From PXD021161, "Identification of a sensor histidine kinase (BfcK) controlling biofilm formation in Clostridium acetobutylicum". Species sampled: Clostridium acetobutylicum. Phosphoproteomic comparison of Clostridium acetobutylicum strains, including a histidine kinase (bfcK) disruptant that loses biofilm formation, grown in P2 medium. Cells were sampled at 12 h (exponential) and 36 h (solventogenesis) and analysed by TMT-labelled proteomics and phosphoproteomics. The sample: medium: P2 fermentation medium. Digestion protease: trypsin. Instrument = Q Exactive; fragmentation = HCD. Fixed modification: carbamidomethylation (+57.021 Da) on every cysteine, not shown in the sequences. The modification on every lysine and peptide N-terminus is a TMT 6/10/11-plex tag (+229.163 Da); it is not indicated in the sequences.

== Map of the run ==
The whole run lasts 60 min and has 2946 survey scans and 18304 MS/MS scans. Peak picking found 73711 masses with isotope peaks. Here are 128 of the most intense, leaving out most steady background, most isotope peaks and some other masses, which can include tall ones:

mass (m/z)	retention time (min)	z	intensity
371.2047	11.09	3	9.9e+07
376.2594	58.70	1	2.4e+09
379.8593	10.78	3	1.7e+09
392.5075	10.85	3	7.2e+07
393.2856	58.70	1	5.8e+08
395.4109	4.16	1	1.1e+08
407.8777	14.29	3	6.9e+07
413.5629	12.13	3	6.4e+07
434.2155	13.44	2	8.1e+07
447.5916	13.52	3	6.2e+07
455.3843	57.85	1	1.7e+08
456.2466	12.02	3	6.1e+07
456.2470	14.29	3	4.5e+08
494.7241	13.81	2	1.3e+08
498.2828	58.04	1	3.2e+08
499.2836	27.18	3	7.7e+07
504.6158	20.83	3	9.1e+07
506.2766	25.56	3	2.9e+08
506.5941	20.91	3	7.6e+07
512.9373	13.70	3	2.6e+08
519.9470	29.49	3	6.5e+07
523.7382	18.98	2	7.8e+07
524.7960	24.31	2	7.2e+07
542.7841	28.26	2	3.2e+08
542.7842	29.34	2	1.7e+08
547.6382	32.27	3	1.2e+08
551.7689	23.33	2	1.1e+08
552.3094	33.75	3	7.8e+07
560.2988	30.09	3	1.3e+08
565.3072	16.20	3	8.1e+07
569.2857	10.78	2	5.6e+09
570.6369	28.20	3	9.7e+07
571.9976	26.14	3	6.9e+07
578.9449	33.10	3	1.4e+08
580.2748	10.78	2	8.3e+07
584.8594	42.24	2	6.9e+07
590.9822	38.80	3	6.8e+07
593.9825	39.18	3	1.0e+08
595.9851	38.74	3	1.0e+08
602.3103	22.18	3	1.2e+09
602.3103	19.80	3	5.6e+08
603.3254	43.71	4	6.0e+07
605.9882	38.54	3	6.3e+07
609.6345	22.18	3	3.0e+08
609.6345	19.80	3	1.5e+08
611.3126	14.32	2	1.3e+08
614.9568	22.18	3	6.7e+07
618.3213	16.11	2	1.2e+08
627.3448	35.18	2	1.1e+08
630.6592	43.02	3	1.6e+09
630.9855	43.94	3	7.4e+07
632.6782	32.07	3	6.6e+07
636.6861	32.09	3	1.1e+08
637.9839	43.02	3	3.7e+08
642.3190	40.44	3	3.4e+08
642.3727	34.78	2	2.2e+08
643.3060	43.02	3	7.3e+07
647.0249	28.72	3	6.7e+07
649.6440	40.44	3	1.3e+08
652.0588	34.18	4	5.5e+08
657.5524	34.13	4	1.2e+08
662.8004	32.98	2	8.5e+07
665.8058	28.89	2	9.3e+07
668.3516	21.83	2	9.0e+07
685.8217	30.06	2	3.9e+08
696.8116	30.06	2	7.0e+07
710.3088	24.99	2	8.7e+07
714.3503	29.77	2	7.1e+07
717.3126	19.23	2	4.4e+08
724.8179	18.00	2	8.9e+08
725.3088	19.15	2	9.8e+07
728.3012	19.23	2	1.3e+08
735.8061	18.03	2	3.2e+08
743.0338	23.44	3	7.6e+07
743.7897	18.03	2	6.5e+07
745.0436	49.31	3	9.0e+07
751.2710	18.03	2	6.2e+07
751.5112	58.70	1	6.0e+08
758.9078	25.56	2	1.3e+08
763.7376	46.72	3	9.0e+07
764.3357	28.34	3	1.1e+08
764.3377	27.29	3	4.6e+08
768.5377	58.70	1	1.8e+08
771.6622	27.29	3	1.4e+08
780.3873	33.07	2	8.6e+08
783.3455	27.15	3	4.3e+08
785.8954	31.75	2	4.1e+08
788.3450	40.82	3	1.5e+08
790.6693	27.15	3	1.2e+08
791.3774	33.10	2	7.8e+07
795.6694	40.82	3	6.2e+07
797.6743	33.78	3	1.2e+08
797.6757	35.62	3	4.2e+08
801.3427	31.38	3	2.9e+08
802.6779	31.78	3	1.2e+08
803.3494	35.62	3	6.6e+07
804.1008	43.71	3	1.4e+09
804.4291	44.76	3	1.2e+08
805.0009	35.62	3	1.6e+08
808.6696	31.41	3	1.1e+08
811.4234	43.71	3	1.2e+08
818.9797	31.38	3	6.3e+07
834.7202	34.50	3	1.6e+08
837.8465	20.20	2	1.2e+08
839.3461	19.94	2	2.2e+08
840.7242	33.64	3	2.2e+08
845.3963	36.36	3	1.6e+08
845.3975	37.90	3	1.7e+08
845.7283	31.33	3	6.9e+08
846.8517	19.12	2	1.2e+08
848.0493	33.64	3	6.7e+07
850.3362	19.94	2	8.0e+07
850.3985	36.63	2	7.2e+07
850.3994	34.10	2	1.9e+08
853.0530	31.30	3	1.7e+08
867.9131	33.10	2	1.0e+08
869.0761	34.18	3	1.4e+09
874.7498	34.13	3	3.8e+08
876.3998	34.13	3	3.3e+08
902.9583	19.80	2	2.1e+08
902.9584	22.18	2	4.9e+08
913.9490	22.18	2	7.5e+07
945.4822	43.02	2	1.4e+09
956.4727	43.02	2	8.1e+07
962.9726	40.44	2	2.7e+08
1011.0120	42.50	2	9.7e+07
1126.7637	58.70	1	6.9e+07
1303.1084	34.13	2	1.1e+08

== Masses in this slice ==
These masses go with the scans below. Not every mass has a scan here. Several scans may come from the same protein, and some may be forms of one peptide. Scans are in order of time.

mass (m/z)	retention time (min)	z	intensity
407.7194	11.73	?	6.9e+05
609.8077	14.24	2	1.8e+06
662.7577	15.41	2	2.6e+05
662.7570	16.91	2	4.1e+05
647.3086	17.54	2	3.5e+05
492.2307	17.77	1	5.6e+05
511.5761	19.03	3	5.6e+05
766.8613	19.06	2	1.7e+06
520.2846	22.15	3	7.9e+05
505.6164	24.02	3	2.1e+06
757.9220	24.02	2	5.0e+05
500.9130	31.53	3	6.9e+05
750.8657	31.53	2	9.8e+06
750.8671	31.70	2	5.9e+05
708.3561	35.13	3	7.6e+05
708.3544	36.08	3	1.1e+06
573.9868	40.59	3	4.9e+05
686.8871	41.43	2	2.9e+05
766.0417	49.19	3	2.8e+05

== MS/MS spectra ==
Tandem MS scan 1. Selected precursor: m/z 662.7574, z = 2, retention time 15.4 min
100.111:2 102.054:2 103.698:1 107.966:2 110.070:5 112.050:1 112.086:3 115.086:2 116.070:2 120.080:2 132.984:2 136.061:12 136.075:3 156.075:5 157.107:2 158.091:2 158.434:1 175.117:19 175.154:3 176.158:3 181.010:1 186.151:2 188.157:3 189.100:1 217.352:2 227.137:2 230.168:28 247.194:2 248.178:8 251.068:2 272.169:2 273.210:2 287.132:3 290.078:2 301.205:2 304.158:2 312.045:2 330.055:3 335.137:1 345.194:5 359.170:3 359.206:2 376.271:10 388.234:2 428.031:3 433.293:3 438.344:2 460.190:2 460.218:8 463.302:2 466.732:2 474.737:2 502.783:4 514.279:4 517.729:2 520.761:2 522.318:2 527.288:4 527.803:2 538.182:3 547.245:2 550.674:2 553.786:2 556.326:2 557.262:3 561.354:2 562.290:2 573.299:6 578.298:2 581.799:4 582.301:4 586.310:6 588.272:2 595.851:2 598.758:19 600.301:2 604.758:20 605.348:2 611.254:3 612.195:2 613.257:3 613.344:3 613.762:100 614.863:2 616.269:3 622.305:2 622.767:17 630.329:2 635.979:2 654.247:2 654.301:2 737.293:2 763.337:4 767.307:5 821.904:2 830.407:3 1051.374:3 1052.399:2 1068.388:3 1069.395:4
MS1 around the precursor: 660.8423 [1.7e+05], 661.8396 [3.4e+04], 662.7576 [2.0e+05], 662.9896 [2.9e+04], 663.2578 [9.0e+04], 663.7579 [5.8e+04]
Top hit: DDSS(ph)FCER
Conf.: 0.90
Runners-up: DDS(ph)SFCER 0.10
The doubt is over which residue is modified.
Ions assigned, assuming the first: p-H3PO4^2+ = 613.762; whole tag = 230.168; y1 = 175.117; b2 = 460.218; b1 = 345.194; y6-H3PO4 = 767.307; b5-H3PO4 = 763.337; y2-NH3 = 287.132; b4-H3PO4 = 616.269; y4 = 611.254; immonium R-NH3 = 112.086; b3 = 547.245; y2 = 304.158; b7-H3PO4 = 1052.399; y1-H2O = 157.107; immonium F = 120.080; y1-NH3 = 158.091; immonium E = 102.054

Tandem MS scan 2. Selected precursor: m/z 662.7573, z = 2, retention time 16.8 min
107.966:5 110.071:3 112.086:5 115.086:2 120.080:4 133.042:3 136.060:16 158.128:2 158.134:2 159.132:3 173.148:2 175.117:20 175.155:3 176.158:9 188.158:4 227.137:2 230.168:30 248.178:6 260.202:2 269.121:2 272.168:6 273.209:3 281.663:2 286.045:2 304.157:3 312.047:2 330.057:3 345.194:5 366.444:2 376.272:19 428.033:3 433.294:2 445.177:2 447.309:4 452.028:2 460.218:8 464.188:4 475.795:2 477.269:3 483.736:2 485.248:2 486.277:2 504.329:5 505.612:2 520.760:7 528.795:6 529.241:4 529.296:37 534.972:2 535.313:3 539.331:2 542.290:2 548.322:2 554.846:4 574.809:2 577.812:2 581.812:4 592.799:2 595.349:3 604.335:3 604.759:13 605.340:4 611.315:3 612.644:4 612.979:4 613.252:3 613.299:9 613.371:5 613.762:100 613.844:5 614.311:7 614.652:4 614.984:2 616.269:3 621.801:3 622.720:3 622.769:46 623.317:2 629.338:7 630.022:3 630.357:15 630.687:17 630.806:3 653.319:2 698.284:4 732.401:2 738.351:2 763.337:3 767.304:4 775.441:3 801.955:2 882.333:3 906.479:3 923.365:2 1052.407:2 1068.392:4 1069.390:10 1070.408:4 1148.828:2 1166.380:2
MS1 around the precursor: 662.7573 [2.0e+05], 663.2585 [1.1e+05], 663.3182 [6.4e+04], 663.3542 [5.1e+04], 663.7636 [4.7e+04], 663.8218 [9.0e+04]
Same precursor as scan 1. A modification may sit on another residue here, which would move the fragments between the two sites. Shared peaks include scan 1's b1, b2, y1 and y2.
Top hit: DDS(ph)SFCER
Conf.: 0.98
Ions assigned: p-H3PO4^2+ = 613.762; whole tag = 230.168; y1 = 175.117; b2 = 460.218; immonium R-NH3 = 112.086; b1 = 345.194; b3-H3PO4 = 529.241; y6-H3PO4 = 767.304; y3 = 464.188; y5 = 698.284; immonium F = 120.080; y7-H3PO4 = 882.333; b4-H3PO4 = 616.269; b5-H3PO4 = 763.337; y2 = 304.157; immonium C(cam) = 133.042; b6-H3PO4 = 923.365; b7-H3PO4 = 1052.407

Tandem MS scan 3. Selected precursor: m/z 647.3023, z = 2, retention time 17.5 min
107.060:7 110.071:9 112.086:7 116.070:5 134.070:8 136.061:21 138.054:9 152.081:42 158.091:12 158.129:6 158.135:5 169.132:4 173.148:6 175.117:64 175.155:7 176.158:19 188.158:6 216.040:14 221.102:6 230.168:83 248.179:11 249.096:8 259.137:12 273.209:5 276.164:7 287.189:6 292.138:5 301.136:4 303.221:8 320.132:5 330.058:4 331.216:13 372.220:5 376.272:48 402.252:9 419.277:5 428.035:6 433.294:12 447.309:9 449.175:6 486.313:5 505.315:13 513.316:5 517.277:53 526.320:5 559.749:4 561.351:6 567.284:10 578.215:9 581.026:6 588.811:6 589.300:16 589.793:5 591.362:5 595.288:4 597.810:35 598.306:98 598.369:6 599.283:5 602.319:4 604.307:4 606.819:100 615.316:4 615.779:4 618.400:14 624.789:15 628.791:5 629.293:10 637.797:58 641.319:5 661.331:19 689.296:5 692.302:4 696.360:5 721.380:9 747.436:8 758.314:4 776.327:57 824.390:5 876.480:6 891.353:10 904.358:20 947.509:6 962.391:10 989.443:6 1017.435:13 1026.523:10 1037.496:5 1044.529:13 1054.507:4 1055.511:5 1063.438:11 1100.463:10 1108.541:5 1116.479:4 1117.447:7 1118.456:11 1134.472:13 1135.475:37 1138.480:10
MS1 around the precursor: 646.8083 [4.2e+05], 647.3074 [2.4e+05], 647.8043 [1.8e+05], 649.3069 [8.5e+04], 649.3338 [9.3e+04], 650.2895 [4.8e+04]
Top hit: TADSGY(ph)LTR via the M+1 peak
Conf.: 0.90
Ions assigned: whole tag = 230.168; y1 = 175.117; p-H2O^2+ = 637.797; y6 = 776.327; b3 = 517.277; p-H3PO4^2+ = 597.810; b6 = 904.358; b5 = 661.331; immonium Y(ph) = 216.040; b1 = 331.216; b7 = 1017.435; y2-NH3 = 259.137; y1-NH3 = 158.091; y8 = 962.391; y7 = 891.353; b2 = 402.252; a1 = 303.221; immonium R-NH3 = 112.086; y2 = 276.164; a7 = 989.443; y3-NH3 = 372.220; y5 = 689.296; y6-H2O = 758.314; b4 = 604.307

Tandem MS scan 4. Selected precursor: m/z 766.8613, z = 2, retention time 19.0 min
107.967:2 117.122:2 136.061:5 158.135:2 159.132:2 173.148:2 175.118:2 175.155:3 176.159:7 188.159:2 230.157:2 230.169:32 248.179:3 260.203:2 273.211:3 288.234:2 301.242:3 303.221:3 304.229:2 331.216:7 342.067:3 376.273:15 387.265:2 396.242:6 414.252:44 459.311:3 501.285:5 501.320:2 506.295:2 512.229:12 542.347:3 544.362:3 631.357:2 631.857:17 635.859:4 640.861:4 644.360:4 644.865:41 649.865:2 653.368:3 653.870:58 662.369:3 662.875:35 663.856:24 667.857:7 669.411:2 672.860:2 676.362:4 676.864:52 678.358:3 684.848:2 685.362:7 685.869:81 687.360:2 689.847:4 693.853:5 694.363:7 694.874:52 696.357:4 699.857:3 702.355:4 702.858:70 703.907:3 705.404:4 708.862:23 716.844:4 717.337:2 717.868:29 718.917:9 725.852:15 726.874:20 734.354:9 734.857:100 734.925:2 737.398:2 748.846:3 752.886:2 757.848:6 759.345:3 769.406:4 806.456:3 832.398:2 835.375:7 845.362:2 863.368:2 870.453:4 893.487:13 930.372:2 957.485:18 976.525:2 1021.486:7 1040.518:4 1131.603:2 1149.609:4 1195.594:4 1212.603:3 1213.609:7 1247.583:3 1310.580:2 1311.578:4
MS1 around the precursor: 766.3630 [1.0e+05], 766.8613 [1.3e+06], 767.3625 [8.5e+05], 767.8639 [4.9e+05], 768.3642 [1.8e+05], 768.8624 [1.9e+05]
Top hit: TT(ph)STYM(ox)M(ox)K
Conf.: 0.90
Ions assigned: p-CH4SO^2+ = 734.857; b2-H3PO4 = 414.252; whole tag = 230.169; p-H3PO4^2+ = 717.868; y6-CH4SO = 957.485; y1 = 376.273; b2 = 512.229; b1 = 331.216; y6 = 1021.486; a5 = 835.375; p-H2O^2+ = 757.848; b3-H3PO4 = 501.285; y5-CH4SO = 870.453; y4-CH4SO = 769.406; a1 = 303.221; y2-CH4SO = 459.311; b5-H2O = 845.362; b5 = 863.368

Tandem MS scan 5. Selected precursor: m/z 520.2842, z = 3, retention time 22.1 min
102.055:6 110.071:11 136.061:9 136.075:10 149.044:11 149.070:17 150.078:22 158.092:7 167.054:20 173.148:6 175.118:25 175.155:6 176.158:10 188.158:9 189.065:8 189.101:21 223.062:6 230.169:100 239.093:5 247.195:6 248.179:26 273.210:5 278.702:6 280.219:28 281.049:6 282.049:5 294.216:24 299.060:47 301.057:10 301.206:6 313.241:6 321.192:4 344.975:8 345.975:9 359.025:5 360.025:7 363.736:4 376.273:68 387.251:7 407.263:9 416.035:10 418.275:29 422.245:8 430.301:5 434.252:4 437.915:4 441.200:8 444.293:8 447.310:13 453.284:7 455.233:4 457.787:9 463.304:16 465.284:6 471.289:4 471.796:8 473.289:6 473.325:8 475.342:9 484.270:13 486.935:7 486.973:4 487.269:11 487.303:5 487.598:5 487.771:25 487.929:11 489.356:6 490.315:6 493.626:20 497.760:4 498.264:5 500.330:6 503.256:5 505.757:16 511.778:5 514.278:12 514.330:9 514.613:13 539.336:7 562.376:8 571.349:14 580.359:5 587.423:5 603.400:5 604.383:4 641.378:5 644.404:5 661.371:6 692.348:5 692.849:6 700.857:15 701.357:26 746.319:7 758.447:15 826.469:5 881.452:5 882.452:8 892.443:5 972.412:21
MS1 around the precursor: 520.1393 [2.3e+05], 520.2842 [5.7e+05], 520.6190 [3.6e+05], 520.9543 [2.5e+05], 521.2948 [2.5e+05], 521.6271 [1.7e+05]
Top hit: KPETINY(ph)R
Conf.: 0.90
Ions assigned: whole tag = 230.169; y1 = 175.118; b1^2+ = 294.216; y7 = 972.412; b6^2+ = 571.349; p-H2O^3+ isotope = 514.613; p-H2O^3+ = 514.278; immonium Y = 136.075; b3^2+ = 407.263; b4^2+ = 457.787; b5^2+ = 514.330; y5 = 746.319; y1-NH3 = 158.092; immonium E = 102.055; b1 = 587.423

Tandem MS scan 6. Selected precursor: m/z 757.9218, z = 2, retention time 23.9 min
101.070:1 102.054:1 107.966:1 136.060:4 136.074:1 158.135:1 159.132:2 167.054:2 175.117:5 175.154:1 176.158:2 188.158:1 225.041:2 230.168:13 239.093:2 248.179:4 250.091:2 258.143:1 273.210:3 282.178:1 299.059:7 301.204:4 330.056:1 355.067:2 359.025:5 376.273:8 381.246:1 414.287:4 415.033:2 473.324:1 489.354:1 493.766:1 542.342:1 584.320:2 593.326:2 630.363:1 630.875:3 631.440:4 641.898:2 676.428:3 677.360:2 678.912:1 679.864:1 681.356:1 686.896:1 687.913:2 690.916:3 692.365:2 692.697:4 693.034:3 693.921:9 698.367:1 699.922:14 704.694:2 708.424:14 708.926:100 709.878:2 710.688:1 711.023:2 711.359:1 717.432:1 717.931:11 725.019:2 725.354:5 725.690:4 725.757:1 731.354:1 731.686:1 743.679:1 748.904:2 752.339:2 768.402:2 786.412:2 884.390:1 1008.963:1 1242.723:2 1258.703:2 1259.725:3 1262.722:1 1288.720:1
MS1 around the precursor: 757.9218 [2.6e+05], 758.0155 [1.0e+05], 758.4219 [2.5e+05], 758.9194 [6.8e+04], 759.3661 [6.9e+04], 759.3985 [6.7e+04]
Top hit: AIT(ph)SSDVKR
Conf.: 0.35
Runners-up: AITS(ph)SDVKR 0.35; AITSS(ph)DVKR 0.25
The doubt is over which residue is modified.
Ions assigned, assuming the first: p-H3PO4^2+ = 708.926; whole tag = 230.168; y1 = 175.117; y3 = 631.440; b2 = 414.287; b1 = 301.204; a1 = 273.210; p-H2O^2+ = 748.904; b6-H3PO4 = 786.412; b6 = 884.390

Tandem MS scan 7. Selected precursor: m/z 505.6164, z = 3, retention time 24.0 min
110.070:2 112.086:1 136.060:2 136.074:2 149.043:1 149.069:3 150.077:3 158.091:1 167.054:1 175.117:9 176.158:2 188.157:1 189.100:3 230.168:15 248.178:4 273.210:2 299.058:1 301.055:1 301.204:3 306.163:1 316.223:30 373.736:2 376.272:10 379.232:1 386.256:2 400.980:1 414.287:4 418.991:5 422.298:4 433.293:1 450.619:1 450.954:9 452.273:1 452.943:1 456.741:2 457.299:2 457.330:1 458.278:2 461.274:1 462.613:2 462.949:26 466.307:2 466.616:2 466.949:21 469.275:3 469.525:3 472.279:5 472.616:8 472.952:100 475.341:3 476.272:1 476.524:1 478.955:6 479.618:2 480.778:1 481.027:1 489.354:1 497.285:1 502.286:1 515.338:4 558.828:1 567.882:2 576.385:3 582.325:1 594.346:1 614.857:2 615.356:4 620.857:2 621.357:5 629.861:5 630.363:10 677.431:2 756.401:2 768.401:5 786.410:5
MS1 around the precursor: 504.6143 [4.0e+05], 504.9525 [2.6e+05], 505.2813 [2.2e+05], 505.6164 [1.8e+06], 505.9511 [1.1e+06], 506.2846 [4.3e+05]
Top hit: AITSS(ph)DVKR
Conf.: 0.50
Runners-up: AITS(ph)SDVKR 0.40; AIT(ph)SSDVKR 0.10
The doubt is over which residue is modified.
Ions assigned, assuming the first: p-H3PO4^3+ = 472.952; y3^2+ = 316.223; whole tag = 230.168; y1 = 175.117; b6-H3PO4 = 786.410; b3 = 515.338; b2 = 414.287; b1 = 301.204; y4^2+ = 373.736; a1 = 273.210; y8-H3PO4^2+ = 558.828; y1-NH3 = 158.091; immonium R-NH3 = 112.086; y7-H3PO4^2+ = 502.286; internal-VK = 457.330

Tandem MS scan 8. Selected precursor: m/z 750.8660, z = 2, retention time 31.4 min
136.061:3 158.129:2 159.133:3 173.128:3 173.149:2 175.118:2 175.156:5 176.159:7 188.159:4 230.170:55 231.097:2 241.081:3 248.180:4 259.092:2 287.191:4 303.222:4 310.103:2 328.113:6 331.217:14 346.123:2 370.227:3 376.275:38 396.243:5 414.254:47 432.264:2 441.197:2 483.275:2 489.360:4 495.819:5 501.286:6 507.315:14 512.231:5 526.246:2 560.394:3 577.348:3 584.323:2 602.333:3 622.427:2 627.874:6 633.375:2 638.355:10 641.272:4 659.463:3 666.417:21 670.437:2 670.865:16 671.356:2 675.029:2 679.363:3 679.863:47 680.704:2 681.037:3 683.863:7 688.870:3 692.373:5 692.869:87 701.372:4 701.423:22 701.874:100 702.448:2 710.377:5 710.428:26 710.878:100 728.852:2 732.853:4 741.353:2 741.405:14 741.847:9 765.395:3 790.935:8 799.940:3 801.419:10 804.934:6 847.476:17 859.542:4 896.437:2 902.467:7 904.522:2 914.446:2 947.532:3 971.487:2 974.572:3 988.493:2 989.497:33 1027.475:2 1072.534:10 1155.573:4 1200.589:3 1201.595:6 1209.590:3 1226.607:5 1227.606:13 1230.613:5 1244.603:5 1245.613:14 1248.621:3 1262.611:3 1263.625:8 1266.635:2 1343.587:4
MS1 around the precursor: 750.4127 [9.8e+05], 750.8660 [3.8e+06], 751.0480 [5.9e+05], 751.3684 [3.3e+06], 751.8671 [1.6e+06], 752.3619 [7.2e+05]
Compared with scan 4, this peptide measures about 31.99 Da lighter. Shared peaks include scan 4's b1, b2 and y1. Shifted by that mass: that scan's y6 to 989.497.
Top hit: TT(ph)STYMMK
Conf.: 0.95
Ions assigned: p-H3PO4^2+ = 701.874; whole tag = 230.170; b2-H3PO4 = 414.254; y1 = 376.275; y6 = 989.497; b1 = 331.217; y2 = 507.315; y4 = 801.419; y3 = 638.355; y7-H3PO4 = 1072.534; y5 = 902.467; b3-H3PO4 = 501.286; b2 = 512.231; a1 = 303.222; b4-H3PO4 = 602.333; b5-H3PO4 = 765.395; b7-H3PO4 = 1027.475; y6-H2O = 971.487; b6-H3PO4 = 896.437

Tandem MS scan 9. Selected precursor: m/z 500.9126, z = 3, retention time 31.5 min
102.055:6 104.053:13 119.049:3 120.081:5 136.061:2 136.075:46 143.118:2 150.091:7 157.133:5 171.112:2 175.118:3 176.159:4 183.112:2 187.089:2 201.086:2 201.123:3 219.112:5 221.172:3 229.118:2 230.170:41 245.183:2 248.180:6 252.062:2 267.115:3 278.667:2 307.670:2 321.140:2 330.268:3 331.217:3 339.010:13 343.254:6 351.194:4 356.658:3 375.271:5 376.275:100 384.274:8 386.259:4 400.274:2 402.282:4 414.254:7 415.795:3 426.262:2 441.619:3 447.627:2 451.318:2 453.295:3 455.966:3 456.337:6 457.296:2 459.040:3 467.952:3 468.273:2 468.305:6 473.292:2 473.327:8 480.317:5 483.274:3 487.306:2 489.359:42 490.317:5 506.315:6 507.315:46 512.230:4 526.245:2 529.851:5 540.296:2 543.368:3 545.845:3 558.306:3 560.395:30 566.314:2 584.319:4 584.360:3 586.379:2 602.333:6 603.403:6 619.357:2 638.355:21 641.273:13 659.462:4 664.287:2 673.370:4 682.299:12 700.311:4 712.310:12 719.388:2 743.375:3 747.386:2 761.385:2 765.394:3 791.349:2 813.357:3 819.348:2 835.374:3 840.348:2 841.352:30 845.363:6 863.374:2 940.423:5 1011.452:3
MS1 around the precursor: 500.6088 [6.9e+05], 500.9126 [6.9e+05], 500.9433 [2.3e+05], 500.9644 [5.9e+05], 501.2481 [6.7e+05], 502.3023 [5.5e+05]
Same neutral mass as scan 8, at another charge and at about the same time. The peaks in common include that scan's b1, b2, y1, y2 and y3.
Top hit: TT(ph)STYMMK
Conf.: 0.95
Ions assigned: y1 = 376.275; immonium Y = 136.075; y2 = 507.315; whole tag = 230.170; y3 = 638.355; immonium M = 104.053; b4-H2O = 682.299; b2-H3PO4 = 414.254; b4-H3PO4 = 602.333; b5-H2O = 845.363; b4 = 700.311; b2 = 512.230; b5-H3PO4 = 765.394; b1 = 331.217; a5 = 835.374; b5 = 863.374

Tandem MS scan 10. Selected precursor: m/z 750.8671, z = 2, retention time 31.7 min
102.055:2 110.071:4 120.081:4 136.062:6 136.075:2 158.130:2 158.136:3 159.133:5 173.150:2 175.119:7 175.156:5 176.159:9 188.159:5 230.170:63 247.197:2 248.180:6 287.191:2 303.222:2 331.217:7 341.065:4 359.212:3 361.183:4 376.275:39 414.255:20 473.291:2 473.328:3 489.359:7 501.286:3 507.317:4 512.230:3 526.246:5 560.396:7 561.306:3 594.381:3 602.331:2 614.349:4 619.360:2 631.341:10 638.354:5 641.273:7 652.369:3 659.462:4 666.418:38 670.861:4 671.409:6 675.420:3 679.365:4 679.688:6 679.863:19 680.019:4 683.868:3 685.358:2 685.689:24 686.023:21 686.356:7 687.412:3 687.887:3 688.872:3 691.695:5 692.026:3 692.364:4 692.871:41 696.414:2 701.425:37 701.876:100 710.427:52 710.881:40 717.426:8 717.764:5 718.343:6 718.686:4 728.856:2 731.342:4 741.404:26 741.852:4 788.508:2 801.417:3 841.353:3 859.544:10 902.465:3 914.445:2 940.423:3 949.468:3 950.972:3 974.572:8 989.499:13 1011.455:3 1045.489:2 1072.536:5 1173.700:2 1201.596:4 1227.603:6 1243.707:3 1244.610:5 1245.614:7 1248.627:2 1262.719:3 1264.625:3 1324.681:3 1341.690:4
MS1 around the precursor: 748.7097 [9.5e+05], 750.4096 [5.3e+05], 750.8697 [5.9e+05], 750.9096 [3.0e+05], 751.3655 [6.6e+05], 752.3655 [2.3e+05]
The same precursor as scan 8 and at about the same time. Shared peaks include that scan's b1, b2, y1, y2, y3, y4, y5 and y6.
Top hit: TT(ph)STYMMK
Conf.: 0.99
Ions assigned: p-H3PO4^2+ = 701.876; whole tag = 230.170; y1 = 376.275; b2-H3PO4 = 414.255; y6 = 989.499; b1 = 331.217; y3 = 638.354; y7-H3PO4 = 1072.536; y2 = 507.317; p-H2O^2+ = 741.852; y5 = 902.465; y4 = 801.417; b3-H3PO4 = 501.286; b2 = 512.230; b4-H3PO4 = 602.331; a1 = 303.222; immonium Y = 136.075

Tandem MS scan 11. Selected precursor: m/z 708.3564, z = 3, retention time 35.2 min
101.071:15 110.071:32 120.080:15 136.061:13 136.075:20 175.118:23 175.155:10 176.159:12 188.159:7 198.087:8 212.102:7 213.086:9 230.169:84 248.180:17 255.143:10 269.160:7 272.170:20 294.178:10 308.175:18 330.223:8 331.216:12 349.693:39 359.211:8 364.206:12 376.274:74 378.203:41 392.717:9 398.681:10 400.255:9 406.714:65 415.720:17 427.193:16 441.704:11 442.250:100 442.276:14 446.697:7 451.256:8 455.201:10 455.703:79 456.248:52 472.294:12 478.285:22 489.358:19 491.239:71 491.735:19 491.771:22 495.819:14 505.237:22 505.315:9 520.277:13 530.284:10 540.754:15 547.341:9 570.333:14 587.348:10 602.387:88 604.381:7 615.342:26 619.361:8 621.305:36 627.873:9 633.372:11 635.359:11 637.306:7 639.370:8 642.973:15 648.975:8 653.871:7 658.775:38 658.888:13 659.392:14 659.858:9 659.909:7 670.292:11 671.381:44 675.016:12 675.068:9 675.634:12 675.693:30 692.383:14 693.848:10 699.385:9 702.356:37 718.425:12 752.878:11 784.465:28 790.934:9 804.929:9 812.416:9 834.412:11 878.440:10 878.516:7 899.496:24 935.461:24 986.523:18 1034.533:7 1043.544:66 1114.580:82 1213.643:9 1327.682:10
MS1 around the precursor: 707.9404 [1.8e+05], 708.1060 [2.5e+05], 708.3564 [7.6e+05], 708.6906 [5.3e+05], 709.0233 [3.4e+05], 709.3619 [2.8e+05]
Top hit: TFHT(ph)GGVAGSDITQGLPR
Conf.: 0.99
Ions assigned: whole tag = 230.169; y11 = 1114.580; b6^2+ = 455.703; y10 = 1043.544; b6-H3PO4^2+ = 406.714; b7-H3PO4^2+ = 456.248; y6 = 671.381; b5-H3PO4^2+ = 378.203; b4-H3PO4^2+ = 349.693; b11-H3PO4^2+ = 621.305; immonium H = 110.071; p-H3PO4^3+ = 675.693; y7 = 784.465; b3 = 615.342; y8 = 899.496; y1 = 175.118; b8-H3PO4^2+ = 491.771; b7^2+ = 505.237; b2 = 478.285; y2 = 272.170; y9 = 986.523; b3^2+ = 308.175; b5^2+ = 427.193; immonium F = 120.080; immonium Q = 101.071; b8^2+ = 540.754; y4 = 442.276; y5 = 570.333; b9-H3PO4^2+ = 520.277; b1 = 331.216; b11^2+ = 670.292; a3 = 587.348; b4^2+ = 398.681; y14 = 1327.682; y2-NH3 = 255.143; b6-H3PO4 = 812.416; y12 = 1213.643; b6-H2O^2+ = 446.697

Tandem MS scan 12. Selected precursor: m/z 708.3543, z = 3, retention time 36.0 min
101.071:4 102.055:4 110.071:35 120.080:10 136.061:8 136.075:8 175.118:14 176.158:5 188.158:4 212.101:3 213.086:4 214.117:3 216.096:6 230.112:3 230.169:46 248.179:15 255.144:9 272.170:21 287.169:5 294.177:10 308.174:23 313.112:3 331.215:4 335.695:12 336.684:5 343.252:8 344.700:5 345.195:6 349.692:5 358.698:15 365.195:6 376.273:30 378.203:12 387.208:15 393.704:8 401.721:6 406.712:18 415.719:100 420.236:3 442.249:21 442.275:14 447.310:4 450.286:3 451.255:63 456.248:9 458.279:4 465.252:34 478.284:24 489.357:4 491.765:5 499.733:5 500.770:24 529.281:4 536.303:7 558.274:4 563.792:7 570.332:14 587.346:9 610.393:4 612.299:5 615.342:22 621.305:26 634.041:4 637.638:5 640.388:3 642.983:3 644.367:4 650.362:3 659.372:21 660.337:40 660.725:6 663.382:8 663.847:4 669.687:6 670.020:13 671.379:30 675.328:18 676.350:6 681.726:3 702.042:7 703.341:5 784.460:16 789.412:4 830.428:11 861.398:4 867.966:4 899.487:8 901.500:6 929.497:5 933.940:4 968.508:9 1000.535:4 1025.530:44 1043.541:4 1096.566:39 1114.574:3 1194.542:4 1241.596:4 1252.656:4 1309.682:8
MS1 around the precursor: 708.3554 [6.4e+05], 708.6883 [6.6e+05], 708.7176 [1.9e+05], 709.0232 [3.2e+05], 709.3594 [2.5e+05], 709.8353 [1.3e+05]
The same precursor as scan 11. A modification may sit on another residue here, which would move the fragments between the two sites. Shared peaks include that scan's b3^2+, y1, y2, y4, y5, y6, y7 and y8.
Top hit: TFHTGGVAGS(ph)DITQGLPR
Conf.: 0.99
Ions assigned: b6^2+ = 415.719; whole tag = 230.169; y10-H3PO4 = 1025.530; y11-H3PO4 = 1096.566; immonium H = 110.071; b7^2+ = 465.252; y6 = 671.379; b11-H3PO4^2+ = 621.305; b2 = 478.284; b8^2+ = 500.770; b3^2+ = 308.174; b3 = 615.342; y2 = 272.170; b6-H2O^2+ = 406.712; y7 = 784.460; b4^2+ = 358.698; b5^2+ = 387.208; y5 = 570.332; y1 = 175.118; y4 = 442.275; b5-H2O^2+ = 378.203; b6 = 830.428; immonium F = 120.080; y2-NH3 = 255.144; y9-H3PO4 = 968.508; a3 = 587.346; b7-H2O^2+ = 456.248; y14-H3PO4 = 1309.682; y8 = 899.487; b10-H3PO4^2+ = 563.792; a7 = 901.500; internal-TGG = 216.096; b8-H2O^2+ = 491.765; b7 = 929.497; b4-H2O^2+ = 349.692; y11 = 1194.542; b1 = 331.215; b8 = 1000.535; b9^2+ = 529.281; y13-H3PO4 = 1252.656; immonium Q = 101.071; b11-H3PO4 = 1241.596; internal-TQ-H2O = 212.101; a2 = 450.286; internal-GGV = 214.117; internal-TQ = 230.112

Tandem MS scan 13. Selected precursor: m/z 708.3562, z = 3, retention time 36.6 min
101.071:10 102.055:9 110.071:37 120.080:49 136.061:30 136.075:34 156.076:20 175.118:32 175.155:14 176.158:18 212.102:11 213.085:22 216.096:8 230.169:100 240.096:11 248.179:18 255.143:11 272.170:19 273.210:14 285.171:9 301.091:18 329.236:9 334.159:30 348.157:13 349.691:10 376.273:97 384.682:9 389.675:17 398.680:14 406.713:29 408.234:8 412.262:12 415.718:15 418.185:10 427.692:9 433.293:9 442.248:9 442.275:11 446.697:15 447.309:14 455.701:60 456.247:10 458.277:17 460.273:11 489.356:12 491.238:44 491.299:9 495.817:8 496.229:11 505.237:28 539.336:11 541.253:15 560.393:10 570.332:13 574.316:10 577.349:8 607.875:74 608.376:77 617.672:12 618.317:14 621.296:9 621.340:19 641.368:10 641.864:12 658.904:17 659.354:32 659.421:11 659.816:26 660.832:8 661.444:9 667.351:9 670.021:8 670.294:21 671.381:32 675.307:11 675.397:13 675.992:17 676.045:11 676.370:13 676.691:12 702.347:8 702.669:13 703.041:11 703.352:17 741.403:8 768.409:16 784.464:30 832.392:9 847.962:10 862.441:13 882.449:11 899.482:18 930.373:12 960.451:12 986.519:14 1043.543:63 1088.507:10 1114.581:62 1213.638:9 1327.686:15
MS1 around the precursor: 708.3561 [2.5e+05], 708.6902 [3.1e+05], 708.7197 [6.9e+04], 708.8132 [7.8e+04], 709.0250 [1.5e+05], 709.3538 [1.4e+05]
The same precursor as scan 11. A modification may sit on another residue here, which would move the fragments between the two sites. The peaks in common include that scan's y6, y7, y8, y9, y10, y11, y12 and y14.
Top hit: T(ph)FHTGGVAGSDITQGLPR
Conf.: 0.98
Ions assigned: whole tag = 230.169; y10 = 1043.543; y11 = 1114.581; b6^2+ = 455.701; immonium F = 120.080; immonium H = 110.071; y6 = 671.381; y1 = 175.118; y7 = 784.464; b6-H3PO4^2+ = 406.713; b7^2+ = 505.237; b11^2+ = 670.294; y2 = 272.170; y8 = 899.482; b4-H2O^2+ = 389.675; b6-H2O^2+ = 446.697; y14 = 1327.686; b4^2+ = 398.680; y9 = 986.519; p-NH3^3+ = 702.669; b3^2+ = 348.157; y5 = 570.332; y2-NH3 = 255.143; b2-H3PO4 = 460.273; b7-H2O^2+ = 496.229; y4 = 442.275; immonium Q = 101.071; b5-H2O^2+ = 418.185; b7-H3PO4^2+ = 456.247; b4-H3PO4^2+ = 349.691; y12 = 1213.638; b14-H2O^2+ = 832.392; internal-TGG = 216.096; p-H2O^3+ = 702.347

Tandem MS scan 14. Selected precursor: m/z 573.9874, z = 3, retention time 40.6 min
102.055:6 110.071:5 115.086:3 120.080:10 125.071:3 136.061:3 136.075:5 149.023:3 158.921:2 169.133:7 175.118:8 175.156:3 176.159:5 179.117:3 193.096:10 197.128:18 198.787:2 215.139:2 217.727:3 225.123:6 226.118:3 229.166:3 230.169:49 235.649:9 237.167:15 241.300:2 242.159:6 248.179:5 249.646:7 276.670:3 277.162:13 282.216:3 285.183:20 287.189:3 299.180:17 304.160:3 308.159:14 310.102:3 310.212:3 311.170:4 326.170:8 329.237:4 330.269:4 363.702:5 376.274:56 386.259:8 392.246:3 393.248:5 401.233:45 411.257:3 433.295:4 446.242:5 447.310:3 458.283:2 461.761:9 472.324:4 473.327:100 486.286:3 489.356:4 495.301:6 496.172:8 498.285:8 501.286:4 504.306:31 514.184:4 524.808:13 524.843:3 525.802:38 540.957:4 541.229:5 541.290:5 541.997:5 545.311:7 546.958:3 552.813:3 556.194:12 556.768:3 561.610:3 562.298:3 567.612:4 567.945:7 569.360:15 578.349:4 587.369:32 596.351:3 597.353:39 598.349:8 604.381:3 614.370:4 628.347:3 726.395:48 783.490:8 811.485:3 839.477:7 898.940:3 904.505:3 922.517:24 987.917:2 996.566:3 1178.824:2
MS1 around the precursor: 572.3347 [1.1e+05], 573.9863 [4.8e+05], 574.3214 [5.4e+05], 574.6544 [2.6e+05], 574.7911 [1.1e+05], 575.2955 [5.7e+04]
Top hit: GNPVEIT(ph)LNPK
Conf.: 0.99
Ions assigned: y2 = 473.327; y1 = 376.274; whole tag = 230.169; b5 = 726.395; b2 = 401.233; b4 = 597.353; y3 = 587.369; b7-H3PO4 = 922.517; internal-PV = 197.128; y3-H2O = 569.360; y2^2+ = 237.167; internal-PVE-H2O = 308.159; y5-H3PO4 = 783.490; internal-PVE = 326.170; b3 = 498.285; internal-PV-CO = 169.133; b6 = 839.477; immonium E = 102.055; internal-NPV = 311.170; a6 = 811.485; y5-H3PO4^2+ = 392.246; b1 = 287.189; y7^2+ = 562.298

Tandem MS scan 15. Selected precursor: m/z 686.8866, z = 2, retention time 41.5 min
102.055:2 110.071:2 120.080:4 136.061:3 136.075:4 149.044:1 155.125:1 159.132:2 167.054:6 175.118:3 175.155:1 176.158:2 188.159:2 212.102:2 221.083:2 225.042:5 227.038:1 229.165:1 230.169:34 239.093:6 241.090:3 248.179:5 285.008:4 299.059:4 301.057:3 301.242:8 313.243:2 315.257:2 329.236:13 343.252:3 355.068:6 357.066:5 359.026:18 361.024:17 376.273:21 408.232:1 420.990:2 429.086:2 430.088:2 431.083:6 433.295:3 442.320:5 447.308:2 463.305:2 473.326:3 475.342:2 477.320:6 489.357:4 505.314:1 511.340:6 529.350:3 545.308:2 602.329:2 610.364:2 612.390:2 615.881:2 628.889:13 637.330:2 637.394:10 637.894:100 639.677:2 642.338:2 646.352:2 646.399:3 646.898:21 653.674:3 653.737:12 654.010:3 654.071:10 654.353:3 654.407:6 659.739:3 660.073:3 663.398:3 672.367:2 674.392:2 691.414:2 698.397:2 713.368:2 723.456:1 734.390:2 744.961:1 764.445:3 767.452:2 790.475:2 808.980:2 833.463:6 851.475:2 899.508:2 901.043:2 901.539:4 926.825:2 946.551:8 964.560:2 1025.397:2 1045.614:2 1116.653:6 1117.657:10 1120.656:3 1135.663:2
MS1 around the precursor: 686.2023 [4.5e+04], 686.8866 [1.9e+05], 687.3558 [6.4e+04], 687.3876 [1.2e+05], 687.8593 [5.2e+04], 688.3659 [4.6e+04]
Top hit: VIS(ph)TWTK
Conf.: 0.85
Runners-up: VIST(ph)WTK 0.10
The doubt is over which residue is modified.
Ions assigned, assuming the first: p-H3PO4^2+ = 637.894; whole tag = 230.169; y1 = 376.273; b1 = 329.236; a1 = 301.242; y6-H3PO4 = 946.551; y2 = 477.320; b3-H3PO4 = 511.340; y5-H3PO4 = 833.463; b2 = 442.320; y4 = 764.445; y3 = 663.398; b4-H3PO4 = 612.390; b6-H3PO4 = 899.508

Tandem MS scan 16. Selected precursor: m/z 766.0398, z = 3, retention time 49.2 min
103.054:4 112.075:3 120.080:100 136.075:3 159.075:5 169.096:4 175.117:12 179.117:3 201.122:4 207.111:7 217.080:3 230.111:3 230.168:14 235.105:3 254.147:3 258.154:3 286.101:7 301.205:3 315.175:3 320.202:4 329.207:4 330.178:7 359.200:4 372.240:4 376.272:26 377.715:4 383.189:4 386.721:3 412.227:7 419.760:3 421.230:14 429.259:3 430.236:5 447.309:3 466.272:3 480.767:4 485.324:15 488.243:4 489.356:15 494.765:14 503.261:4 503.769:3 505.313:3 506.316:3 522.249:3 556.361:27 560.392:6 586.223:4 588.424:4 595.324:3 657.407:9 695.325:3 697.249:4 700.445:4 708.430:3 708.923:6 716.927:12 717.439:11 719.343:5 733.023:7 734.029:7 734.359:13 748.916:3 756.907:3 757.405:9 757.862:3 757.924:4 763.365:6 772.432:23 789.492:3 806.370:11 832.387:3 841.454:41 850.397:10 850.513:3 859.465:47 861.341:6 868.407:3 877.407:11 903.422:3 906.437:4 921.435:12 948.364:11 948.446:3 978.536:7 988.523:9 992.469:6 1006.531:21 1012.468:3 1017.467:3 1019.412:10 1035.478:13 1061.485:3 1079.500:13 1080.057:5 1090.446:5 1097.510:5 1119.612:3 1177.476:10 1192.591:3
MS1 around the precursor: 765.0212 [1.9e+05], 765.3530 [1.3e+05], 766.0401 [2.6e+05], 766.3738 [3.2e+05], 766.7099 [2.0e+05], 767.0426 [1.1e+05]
Top hit: AALATDSFLSAASFQETT(ph)R
Conf.: 0.85
Runners-up: AALATDSFLSAASFQET(ph)TR 0.15
The doubt is over which residue is modified.
Ions assigned, assuming the first: immonium F = 120.080; b7 = 859.465; b7-H2O = 841.454; b4 = 556.361; b6 = 772.432; b8 = 1006.531; b3 = 485.324; whole tag = 230.168; y10-H3PO4 = 1079.500; y8-H3PO4 = 921.435; y1 = 175.117; y7 = 948.364; y10 = 1177.476; y7-H3PO4 = 850.397; y8 = 1019.412; b5 = 657.407; b8-H2O = 988.523; internal-SF-CO = 207.111; a8 = 978.536; y6 = 861.341; y6-H3PO4 = 763.365; y9-H3PO4 = 992.469; y9 = 1090.446; internal-SA = 159.075; internal-LS = 201.122; b2 = 372.240; y4-H3PO4 = 488.243; y4 = 586.223; y5-NH3 = 697.249; y3-H3PO4 = 359.200; internal-SAA = 230.111; y11-H3PO4 = 1192.591; internal-TD = 217.080; y2-H3PO4 = 258.154; b9 = 1119.612; internal-SF = 235.105; b1 = 301.205

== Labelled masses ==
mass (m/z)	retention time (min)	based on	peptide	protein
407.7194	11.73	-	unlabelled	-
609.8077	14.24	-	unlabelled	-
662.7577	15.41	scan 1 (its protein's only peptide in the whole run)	DDSS(ph)FCER (site uncertain)	DUF1737 domain-containing protein (Q97HQ3) (rests on one peptide)
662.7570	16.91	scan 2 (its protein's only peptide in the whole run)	DDS(ph)SFCER	DUF1737 domain-containing protein (Q97HQ3) (rests on one peptide)
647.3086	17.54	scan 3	TADSGY(ph)LTR via the M+1 peak	rpoC
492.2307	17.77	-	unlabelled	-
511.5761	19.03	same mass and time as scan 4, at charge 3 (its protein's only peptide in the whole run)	TT(ph)STYM(ox)M(ox)K	murE1 (rests on one peptide)
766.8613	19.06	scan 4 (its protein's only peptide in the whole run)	TT(ph)STYM(ox)M(ox)K	murE1 (rests on one peptide)
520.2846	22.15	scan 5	KPETINY(ph)R	rpoC
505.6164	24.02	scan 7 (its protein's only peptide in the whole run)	AITSS(ph)DVKR (site uncertain)	ftsA (rests on one peptide)
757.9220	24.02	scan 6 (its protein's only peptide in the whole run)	AIT(ph)SSDVKR (site uncertain)	ftsA (rests on one peptide)
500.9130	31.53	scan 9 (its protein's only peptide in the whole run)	TT(ph)STYMMK	murE1 (rests on one peptide)
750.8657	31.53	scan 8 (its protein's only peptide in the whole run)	TT(ph)STYMMK	murE1 (rests on one peptide)
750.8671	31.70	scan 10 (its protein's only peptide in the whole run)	TT(ph)STYMMK	murE1 (rests on one peptide)
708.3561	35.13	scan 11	TFHT(ph)GGVAGSDITQGLPR	rpoC
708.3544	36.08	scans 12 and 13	TFHTGGVAGS(ph)DITQGLPR	rpoC
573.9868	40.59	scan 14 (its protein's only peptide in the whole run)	GNPVEIT(ph)LNPK	nrgB (rests on one peptide)
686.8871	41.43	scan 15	VIS(ph)TWTK (site uncertain)	rpoC
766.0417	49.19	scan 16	AALATDSFLSAASFQETT(ph)R (site uncertain)	rpoC

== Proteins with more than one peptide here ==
- Scans 3, 5, 11, 12, 13, 15 and 16: 5 peptides of DNA-directed RNA polymerase subunit beta' (rpoC, Q97EH0). These scans cover residues 29-36, 677-683, 770-778, 914-931 and 1101-1119 of its 1182 residues.